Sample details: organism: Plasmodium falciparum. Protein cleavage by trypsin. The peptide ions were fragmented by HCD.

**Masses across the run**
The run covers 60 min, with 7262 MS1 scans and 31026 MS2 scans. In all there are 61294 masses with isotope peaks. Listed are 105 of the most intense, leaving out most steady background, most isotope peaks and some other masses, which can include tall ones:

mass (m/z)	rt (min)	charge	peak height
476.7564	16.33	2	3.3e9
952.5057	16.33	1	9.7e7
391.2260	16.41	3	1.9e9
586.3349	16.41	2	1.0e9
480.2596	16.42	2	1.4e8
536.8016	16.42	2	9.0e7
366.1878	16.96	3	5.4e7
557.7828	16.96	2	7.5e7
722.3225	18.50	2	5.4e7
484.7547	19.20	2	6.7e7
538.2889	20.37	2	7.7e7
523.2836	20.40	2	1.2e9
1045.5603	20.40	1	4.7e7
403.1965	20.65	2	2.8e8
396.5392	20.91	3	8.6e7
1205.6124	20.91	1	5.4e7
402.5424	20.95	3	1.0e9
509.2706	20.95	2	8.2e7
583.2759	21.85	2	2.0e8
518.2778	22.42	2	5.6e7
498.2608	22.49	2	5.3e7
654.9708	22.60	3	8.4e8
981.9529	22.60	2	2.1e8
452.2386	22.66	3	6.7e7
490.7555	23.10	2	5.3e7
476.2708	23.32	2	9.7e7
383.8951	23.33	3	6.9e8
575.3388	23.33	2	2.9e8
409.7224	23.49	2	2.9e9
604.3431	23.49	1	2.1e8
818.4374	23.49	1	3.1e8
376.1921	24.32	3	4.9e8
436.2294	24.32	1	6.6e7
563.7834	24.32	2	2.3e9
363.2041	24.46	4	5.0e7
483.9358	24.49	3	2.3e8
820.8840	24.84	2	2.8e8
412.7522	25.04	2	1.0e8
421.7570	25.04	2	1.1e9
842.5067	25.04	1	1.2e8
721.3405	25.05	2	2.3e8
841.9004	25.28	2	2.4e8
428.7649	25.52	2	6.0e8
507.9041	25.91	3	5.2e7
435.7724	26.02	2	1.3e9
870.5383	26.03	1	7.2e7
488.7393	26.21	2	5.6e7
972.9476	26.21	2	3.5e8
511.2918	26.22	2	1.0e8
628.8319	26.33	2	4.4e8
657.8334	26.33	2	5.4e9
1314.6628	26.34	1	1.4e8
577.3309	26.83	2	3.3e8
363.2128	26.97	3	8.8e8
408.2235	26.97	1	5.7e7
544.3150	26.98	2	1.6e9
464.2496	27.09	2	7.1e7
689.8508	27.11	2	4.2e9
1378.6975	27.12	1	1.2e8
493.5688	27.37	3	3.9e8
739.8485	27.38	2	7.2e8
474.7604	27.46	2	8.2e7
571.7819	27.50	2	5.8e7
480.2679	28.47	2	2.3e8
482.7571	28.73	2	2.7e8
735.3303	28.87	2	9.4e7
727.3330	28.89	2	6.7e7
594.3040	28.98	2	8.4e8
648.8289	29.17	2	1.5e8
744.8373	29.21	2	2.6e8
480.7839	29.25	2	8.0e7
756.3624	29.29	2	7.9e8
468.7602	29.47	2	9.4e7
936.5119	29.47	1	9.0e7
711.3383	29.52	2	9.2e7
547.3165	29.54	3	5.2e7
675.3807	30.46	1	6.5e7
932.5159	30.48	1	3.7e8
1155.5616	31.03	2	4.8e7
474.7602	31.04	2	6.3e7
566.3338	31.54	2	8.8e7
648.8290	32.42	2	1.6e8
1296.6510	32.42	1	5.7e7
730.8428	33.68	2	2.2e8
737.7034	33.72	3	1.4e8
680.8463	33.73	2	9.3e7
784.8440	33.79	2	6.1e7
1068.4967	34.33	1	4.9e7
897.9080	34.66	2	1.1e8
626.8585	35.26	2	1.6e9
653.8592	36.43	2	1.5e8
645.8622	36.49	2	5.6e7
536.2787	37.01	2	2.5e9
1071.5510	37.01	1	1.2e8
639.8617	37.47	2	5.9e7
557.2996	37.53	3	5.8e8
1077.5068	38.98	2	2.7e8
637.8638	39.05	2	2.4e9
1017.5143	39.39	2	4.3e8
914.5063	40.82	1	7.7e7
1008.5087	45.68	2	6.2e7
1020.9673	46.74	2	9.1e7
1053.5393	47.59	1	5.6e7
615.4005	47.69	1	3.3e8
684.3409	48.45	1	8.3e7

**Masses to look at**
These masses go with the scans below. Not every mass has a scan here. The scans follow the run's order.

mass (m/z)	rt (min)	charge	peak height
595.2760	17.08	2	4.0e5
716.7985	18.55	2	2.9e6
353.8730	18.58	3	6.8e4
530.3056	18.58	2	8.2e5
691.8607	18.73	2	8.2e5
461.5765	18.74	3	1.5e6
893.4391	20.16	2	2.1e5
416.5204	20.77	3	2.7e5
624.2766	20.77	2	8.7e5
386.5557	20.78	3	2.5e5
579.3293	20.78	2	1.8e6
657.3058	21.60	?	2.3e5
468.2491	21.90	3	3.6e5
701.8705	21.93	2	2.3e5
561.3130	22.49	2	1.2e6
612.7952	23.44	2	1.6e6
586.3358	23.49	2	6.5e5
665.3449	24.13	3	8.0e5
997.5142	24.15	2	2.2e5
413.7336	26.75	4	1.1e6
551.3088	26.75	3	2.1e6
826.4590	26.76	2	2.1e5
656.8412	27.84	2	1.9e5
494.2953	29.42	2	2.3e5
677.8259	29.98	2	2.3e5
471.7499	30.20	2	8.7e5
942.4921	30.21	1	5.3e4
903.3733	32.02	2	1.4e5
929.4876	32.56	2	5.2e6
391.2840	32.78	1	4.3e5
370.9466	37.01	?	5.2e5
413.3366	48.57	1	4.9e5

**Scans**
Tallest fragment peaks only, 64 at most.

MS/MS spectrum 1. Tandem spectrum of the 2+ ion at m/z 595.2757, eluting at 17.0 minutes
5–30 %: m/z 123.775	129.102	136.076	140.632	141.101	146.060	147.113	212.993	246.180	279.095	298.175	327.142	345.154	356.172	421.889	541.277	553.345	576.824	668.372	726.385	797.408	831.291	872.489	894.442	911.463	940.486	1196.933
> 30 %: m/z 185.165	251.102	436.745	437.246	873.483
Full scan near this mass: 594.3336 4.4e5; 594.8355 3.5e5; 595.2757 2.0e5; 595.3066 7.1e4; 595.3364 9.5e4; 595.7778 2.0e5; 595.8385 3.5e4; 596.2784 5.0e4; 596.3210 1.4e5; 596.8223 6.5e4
Matched peaks:
ion	m/z
a2+	251.102
immonium Y	136.076
y8+	911.463
y1-H2O+	129.102
y1+	147.113
y7+	797.408
b2+	279.095
y2+	246.180
y6+	668.372
b7+	831.291
y5+	553.345
y8-NH3+	894.442
Candidates:
  DYNEDGHIVK (prob. 0.99)

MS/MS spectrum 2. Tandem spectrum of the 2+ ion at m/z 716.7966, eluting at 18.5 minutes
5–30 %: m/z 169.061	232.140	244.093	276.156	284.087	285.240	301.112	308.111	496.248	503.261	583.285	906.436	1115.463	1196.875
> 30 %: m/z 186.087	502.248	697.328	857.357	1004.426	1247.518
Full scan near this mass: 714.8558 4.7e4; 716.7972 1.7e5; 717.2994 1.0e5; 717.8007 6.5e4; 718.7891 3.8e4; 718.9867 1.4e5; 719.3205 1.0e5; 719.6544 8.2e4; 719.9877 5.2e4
Matched peaks:
ion	m/z
y8+	1004.426
y7+	857.357
y10+	1247.518
y6+	697.328
b2+	186.087
y9-NH3+	1115.463
y2+	232.140
y5+	583.285
b2-NH3+	169.061
y4+	496.248
b3+	301.112
b3-NH3+	284.087
int(QD)	244.093
Candidates:
  GQDQFC[Carbamidomethyl]NSTYGR (prob. 0.99)

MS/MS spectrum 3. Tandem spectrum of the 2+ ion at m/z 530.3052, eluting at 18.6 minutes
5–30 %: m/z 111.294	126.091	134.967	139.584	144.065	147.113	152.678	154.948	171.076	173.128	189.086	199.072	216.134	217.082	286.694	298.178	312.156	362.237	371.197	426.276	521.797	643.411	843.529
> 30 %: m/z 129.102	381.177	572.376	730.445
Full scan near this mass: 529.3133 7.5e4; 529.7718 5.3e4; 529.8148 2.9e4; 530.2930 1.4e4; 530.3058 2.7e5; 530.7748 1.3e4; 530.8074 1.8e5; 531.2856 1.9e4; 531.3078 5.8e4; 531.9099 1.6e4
Matched peaks:
ion	m/z
y5+	572.376
y7+	730.445
y1-H2O+	129.102
y6+	643.411
b2-H2O+	199.072
int(SK)	216.134
y1+	147.113
y3+	362.237
y8+	843.529
b3-H2O+	312.156
precursor-NH3++	521.797
b2+	217.082
a2+	189.086
y5++	286.694
int(PIS)	298.178
Candidates:
  ESLSAPISKK (prob. 0.99)

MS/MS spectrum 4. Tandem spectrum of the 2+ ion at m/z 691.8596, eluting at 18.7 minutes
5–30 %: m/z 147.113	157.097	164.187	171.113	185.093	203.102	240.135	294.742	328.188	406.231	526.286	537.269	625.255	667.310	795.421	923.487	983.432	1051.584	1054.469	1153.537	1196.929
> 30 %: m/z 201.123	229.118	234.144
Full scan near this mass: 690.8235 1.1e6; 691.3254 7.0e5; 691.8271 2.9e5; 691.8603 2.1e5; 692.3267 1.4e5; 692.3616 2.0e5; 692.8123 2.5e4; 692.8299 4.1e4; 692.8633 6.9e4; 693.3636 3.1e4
Matched peaks:
ion	m/z
y2+	234.144
y1+	147.113
y8+	923.487
b2+	203.102
b2-H2O+	185.093
y4+	406.231
y9+	1051.584
y7+	795.421
y9++	526.286
Candidates:
  TTEKQEFITASK (prob. 0.99)

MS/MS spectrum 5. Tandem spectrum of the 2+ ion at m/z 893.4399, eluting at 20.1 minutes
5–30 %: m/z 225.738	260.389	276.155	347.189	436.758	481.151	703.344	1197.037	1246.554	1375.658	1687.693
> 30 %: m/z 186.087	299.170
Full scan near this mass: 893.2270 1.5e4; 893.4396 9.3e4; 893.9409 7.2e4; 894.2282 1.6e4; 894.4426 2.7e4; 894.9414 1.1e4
Matched peaks:
ion	m/z
b2+	186.087
b3+	299.170
y6+	703.344
y3+	347.189
y11+	1246.554
y2+	276.155
Candidates:
  GQIIQDNSNINNQAEK (prob. 0.90)

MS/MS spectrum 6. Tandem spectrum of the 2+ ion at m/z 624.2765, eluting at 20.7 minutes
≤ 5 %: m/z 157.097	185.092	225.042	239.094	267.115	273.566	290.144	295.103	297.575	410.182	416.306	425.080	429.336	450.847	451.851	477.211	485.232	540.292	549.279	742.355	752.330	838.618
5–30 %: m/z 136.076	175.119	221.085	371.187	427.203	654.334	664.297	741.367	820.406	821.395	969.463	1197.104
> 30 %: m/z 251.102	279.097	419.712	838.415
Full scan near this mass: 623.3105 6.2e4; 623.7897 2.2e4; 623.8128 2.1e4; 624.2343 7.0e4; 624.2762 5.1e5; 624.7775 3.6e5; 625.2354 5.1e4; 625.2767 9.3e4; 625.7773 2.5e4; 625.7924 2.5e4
Matched peaks:
ion	m/z
y7+	838.415
a2+	251.102
b2+	279.097
y7++	419.712
y1+	175.119
y6+	741.367
y8+	969.463
y7-NH3+	821.395
y5+	654.334
immonium Y	136.076
y7-H2O+	820.406
y3+	427.203
y6++	371.187
y2+	290.144
y4+	540.292
y8++	485.232
int(PSNLH)	549.279
int(PS)	185.092
int(PS-CO)	157.097
y3-NH3+	410.182
Candidates:
  DYMPSNLHDR (prob. 0.99)

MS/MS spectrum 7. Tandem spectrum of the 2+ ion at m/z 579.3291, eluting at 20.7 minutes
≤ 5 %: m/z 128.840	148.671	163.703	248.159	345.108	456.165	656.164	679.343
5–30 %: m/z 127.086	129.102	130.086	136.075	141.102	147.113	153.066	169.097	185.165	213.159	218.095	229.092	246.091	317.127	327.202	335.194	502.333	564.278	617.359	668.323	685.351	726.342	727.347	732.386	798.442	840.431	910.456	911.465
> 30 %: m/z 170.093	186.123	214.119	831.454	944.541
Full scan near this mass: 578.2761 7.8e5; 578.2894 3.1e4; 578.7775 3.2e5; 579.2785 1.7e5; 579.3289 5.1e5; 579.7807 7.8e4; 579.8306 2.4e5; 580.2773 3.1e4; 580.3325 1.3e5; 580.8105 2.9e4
Matched peaks:
ion	m/z
a2+	186.123
b2+	214.119
y8+	944.541
y7+	831.454
y6+	732.386
y1-H2O+	129.102
int(VI-CO)	185.165
b3+	327.202
y5+	617.359
y1+	147.113
y4+	502.333
int(VI)	213.159
y1-NH3+	130.086
Candidates:
  NVIVDDNKLK (prob. 0.99)
Likely interfering peptide: NMALYNNSTK, charge 2, m/z 578.28; its peaks: b2+ 246.091, y2+ 248.159, b3+ 317.127, y3+ 335.194, y6+ 726.342, y8+ 910.456

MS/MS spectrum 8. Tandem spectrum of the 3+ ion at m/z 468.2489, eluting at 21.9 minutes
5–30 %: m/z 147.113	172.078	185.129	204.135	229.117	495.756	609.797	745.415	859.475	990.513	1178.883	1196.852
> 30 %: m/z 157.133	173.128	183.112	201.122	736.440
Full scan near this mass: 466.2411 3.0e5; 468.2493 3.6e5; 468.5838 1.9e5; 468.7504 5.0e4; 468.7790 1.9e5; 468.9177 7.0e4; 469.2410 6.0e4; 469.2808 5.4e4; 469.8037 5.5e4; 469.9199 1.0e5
Matched peaks:
ion	m/z
a2+	157.133
b2+	185.129
y8+	859.475
y9+	990.513
y7+	745.415
y9++	495.756
y2+	204.135
y1+	147.113
Candidates:
  AIEVMNGKEINGK (prob. 0.99)

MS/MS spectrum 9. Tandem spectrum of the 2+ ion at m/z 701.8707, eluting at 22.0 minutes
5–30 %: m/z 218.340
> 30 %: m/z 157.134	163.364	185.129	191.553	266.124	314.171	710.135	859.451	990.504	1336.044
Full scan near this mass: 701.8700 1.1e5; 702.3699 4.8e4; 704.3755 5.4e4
Matched peaks:
ion	m/z
b2+	185.129
a2+	157.134
y9+	990.504
b3+	314.171
y8+	859.451
Candidates:
  AIEVMNGKEINGK (prob. 0.90)

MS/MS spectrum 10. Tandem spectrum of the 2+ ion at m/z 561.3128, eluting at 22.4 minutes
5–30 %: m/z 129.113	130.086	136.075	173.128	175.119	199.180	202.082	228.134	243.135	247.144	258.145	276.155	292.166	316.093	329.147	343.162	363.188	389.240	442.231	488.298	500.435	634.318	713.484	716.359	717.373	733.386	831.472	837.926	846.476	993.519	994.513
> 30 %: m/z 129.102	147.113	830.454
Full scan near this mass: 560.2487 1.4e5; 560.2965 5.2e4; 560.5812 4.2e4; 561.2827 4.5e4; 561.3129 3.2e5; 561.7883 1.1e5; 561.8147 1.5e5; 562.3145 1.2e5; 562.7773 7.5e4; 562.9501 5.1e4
Matched peaks:
ion	m/z
y1-H2O+	129.102
y7+	830.454
y1+	147.113
y8+	993.519
y2-H2O+	258.145
y1-NH3+	130.086
y6+	717.373
y3+	389.240
b6+	733.386
int(LND)	343.162
int(NDV)	329.147
immonium Y	136.075
int(LNDV)	442.231
y2+	276.155
b7+	846.476
b5+	634.318
b2+	292.166
b6-NH3+	716.359
int(LN)	228.134
y4+	488.298
int(IE)	243.135
Candidates:
  KYLNDVIEK (prob. 0.99)

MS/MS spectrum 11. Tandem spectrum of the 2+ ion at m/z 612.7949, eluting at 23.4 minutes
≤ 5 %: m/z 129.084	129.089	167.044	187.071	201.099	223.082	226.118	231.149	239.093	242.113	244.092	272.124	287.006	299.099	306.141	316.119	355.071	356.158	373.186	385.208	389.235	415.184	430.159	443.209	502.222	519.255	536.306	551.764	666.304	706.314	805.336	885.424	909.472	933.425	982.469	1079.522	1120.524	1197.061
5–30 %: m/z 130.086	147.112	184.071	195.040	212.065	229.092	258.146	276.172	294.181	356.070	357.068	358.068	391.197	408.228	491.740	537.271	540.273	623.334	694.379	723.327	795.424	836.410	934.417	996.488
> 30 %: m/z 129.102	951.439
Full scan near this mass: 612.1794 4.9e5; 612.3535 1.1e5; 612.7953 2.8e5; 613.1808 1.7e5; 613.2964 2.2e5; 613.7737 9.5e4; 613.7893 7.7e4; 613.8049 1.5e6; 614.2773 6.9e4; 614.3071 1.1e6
Matched peaks:
ion	m/z
y1-H2O+	129.102
y1+	147.112
b2+	229.092
b2-NH3+	212.065
y1-NH3+	130.086
y5+	623.334
y9+	996.488
y7+	795.424
y6+	694.379
y2-H2O+	258.146
y4+	536.306
y3+	389.235
y8+	909.472
b3-NH3+	299.099
a2+	201.099
Candidates:
  NNSNTASFLEK (prob. 0.99)

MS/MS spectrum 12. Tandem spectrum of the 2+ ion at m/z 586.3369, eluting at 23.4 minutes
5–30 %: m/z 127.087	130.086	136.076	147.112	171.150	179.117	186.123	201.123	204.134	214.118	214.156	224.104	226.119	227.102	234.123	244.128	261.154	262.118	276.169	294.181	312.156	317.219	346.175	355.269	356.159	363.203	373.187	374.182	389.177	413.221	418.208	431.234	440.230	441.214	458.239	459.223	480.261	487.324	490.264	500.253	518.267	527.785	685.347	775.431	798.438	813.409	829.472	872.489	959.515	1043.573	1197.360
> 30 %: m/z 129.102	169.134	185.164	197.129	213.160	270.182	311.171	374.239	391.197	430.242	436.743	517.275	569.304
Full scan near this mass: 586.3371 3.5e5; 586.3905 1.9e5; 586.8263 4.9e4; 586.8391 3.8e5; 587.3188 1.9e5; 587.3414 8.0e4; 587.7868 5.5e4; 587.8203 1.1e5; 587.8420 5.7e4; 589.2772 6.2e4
Matched peaks:
ion	m/z
y1-H2O+	129.102
y3+	374.239
y1+	147.112
y1-NH3+	130.086
y2+	261.154
b2+	244.128
y8+	829.472
b2-H2O+	226.119
b7+	685.347
b8+	798.438
b2-NH3+	227.102
y4+	487.324
y10+	1043.573
Candidates:
  KDVGGDIILNK (prob. 0.90)

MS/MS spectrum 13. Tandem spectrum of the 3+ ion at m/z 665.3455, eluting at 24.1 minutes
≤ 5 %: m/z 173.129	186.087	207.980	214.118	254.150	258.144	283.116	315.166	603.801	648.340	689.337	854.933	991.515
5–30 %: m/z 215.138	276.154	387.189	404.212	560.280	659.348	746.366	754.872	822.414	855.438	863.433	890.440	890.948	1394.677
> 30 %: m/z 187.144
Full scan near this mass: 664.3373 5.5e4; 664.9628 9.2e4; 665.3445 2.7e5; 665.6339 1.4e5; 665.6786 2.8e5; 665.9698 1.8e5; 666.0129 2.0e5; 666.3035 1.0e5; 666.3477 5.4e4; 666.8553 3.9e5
Matched peaks:
ion	m/z
a2+	187.144
b2+	215.138
precursor-H2O+++	659.348
y16++ M+1	890.948
y3+	404.212
y3-NH3+	387.189
y13++	754.872
y7+	863.433
y16++	890.440
y15++ M+1	855.438
y2+	276.154
y13-NH3++	746.366
y12+	1394.677
y15++	854.933
int(SLN)	315.166
y8+	991.515
y10++	603.801
y5+	648.340
y2-H2O+	258.144
y12-NH3++	689.337
Candidates:
  TLASLNSTNTKNTMIQEK (prob. 0.99)

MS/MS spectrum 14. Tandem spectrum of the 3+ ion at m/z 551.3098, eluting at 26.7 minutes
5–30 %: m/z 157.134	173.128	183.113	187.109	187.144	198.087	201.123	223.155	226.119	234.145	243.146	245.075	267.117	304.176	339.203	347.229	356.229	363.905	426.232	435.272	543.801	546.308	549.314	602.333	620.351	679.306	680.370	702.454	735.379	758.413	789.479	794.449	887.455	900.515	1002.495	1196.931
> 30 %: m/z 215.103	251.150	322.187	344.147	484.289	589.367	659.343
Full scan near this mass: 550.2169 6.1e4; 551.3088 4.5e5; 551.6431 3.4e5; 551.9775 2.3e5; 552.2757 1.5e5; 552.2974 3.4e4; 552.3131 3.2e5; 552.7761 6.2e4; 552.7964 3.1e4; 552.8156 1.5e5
Matched peaks:
ion	m/z
b3+	322.187
y5+	589.367
b6+	620.351
b7+	735.379
y2+	234.145
b5+	549.314
y7+	789.479
a2+	157.134
b3-H2O+	304.176
int(INK)	356.229
y6+	702.454
y3+	347.229
b4+	435.272
y8-NH3+	900.515
Candidates:
  ALHLNADQSINKLSK (prob. 0.99)
Likely interfering peptide: VDEVGGEALGR, charge 2, m/z 551.28; its peaks: b2+ 215.103, b3+ 344.147, y7+ 659.343, y8+ 758.413, y9+ 887.455

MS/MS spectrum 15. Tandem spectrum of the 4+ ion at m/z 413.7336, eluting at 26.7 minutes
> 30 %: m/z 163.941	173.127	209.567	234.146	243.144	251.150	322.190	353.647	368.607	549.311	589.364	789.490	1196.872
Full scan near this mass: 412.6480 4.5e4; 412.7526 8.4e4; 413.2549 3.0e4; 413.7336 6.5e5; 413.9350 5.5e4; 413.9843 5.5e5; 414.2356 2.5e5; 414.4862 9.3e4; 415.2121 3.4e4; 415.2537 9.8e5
The same neutral mass as scan 14, in a different charge state and at about the same time. The peaks in common include scan 14's b3+, b5+, y2+, y5+ and y7+.
Matched peaks:
ion	m/z
int(LH)	251.150
y5+	589.364
b3+	322.190
y7+	789.490
y2+	234.146
b5+	549.311
Candidates:
  ALHLNADQSINKLSK (prob. 0.90)

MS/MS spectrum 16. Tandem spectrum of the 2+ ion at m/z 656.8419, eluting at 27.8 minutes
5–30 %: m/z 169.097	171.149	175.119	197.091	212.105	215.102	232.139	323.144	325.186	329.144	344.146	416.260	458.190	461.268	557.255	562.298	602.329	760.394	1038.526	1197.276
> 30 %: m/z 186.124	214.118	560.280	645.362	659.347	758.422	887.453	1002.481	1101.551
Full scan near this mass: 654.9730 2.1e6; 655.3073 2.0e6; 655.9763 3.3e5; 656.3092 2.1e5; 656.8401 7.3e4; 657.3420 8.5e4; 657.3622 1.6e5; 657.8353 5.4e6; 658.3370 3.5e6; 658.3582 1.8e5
Matched peaks: none made
Candidates: no reliable match
Several fragments fit a peptide of similar m/z: VNVDEVGGEALGR, charge 2, m/z 657.84; its peaks: y1+ 175.119, b2+ 214.118, y2+ 232.139, y4+ 416.260, b5+ 557.255, y6+ 602.329, y7+ 659.347, y9+ 887.453, y10+ 1002.481, y11+ 1101.551

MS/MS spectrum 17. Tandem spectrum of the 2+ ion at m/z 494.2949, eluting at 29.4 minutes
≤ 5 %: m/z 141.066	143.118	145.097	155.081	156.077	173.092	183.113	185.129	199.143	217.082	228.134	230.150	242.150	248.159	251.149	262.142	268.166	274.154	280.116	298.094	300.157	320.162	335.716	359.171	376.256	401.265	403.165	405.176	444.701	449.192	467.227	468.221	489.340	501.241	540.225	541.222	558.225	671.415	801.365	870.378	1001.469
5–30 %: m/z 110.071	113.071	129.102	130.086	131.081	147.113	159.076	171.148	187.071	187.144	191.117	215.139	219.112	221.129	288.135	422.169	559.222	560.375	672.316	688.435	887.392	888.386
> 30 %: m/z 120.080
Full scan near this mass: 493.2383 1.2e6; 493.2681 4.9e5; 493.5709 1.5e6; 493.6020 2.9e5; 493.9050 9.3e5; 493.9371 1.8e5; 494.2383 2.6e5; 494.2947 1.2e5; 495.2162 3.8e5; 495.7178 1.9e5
Matched peaks:
ion	m/z
a2+	159.076
y1-H2O+	129.102
y1+	147.113
b2+	187.071
y5+	560.375
y6+	688.435
y1-NH3+	130.086
y2+	248.159
y3+	376.256
y6-NH3+	671.415
y4+	489.340
y7++	401.265
b3+	300.157
y2-H2O+	230.150
y6-H2O++	335.716
Candidates:
  DALQAIKTK (prob. 0.99)

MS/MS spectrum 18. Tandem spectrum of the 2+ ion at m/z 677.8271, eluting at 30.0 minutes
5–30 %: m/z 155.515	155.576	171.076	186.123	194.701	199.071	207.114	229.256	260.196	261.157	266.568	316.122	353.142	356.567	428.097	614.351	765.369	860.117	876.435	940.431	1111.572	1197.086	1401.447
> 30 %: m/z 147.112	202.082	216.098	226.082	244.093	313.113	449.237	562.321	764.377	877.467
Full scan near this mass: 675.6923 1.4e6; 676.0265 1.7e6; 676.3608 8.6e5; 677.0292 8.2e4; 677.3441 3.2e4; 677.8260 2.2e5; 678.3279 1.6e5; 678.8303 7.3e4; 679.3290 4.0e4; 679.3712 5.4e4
Matched peaks:
ion	m/z
b2+	244.093
b3-H2O+	313.113
y8+	877.467
y7+	764.377
b2-H2O+	226.082
y4+	449.237
y5+	562.321
y1+	147.112
a2+	216.098
y10+	1111.572
y2+	261.157
Candidates:
  NESFISDLSTNK (prob. 0.99)

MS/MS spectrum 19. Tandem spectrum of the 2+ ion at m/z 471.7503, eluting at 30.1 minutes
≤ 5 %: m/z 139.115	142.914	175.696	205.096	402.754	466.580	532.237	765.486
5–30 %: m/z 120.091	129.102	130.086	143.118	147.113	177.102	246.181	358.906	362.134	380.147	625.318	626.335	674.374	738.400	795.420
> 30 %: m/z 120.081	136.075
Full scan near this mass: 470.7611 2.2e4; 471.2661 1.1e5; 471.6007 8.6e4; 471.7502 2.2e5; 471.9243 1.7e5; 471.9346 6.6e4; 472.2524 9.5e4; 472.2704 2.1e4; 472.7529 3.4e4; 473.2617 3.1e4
Matched peaks:
ion	m/z
immonium F	120.081
immonium Y	136.075
y1-H2O+	129.102
y7+	795.420
y1+	147.113
y5+	625.318
y2+	246.181
a2+	177.102
y6+	738.400
int(DTY-H2O)	362.134
int(DTY)	380.147
y1-NH3+	130.086
b2+	205.096
Candidates:
  FGIDTYVK (prob. 0.99)

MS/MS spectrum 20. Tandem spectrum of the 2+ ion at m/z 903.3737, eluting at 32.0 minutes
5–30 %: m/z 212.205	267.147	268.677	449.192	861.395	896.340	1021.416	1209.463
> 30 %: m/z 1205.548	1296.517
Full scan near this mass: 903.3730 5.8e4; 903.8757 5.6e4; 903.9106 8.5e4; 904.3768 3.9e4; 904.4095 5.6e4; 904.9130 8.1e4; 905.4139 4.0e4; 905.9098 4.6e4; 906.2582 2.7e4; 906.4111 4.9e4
Matched peaks:
ion	m/z
y11+	1296.517
y7+	861.395
y8+	1021.416
a2+	267.147
y3+	449.192
y10+	1209.463
Candidates:
  FFNTSGMC[Carbamidomethyl]PLSDNC[Carbamidomethyl]R (prob. 0.90)

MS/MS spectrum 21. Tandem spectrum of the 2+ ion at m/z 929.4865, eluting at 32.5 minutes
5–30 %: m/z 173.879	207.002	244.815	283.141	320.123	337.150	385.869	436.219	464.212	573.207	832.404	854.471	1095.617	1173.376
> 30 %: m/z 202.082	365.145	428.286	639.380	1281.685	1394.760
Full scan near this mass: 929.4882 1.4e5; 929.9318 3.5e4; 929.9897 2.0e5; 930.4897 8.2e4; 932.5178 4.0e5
Matched peaks:
ion	m/z
b3+	365.145
b2+	202.082
y12+	1281.685
y6+	639.380
y13+	1394.760
y4+	428.286
y8+	854.471
b4+	464.212
y10+	1095.617
a3+	337.150
a4+	436.219
int(NPA)	283.141
Candidates:
  SNYVIGELQSQPNPALK (prob. 0.99)

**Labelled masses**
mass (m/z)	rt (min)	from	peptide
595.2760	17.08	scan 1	DYNEDGHIVK
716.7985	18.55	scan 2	GQDQFC[Carbamidomethyl]NSTYGR
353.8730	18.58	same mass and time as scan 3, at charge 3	ESLSAPISKK
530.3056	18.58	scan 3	ESLSAPISKK
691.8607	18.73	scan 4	TTEKQEFITASK
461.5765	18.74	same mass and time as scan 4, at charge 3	TTEKQEFITASK
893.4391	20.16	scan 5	GQIIQDNSNINNQAEK
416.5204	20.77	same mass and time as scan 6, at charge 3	DYMPSNLHDR
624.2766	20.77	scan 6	DYMPSNLHDR
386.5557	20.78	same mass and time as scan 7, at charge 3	NVIVDDNKLK
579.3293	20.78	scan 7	NVIVDDNKLK
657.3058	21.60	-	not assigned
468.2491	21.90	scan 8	AIEVMNGKEINGK
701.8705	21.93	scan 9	AIEVMNGKEINGK
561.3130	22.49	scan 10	KYLNDVIEK
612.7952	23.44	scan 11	NNSNTASFLEK
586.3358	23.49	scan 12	KDVGGDIILNK
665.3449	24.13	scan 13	TLASLNSTNTKNTMIQEK
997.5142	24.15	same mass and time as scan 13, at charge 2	TLASLNSTNTKNTMIQEK
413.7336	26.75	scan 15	ALHLNADQSINKLSK
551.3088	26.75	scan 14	ALHLNADQSINKLSK
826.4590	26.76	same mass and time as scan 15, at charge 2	ALHLNADQSINKLSK
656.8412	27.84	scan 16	not assigned
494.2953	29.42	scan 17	DALQAIKTK
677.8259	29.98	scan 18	NESFISDLSTNK
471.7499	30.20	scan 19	FGIDTYVK
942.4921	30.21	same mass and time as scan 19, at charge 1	FGIDTYVK
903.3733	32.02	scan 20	FFNTSGMC[Carbamidomethyl]PLSDNC[Carbamidomethyl]R
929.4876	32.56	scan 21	SNYVIGELQSQPNPALK
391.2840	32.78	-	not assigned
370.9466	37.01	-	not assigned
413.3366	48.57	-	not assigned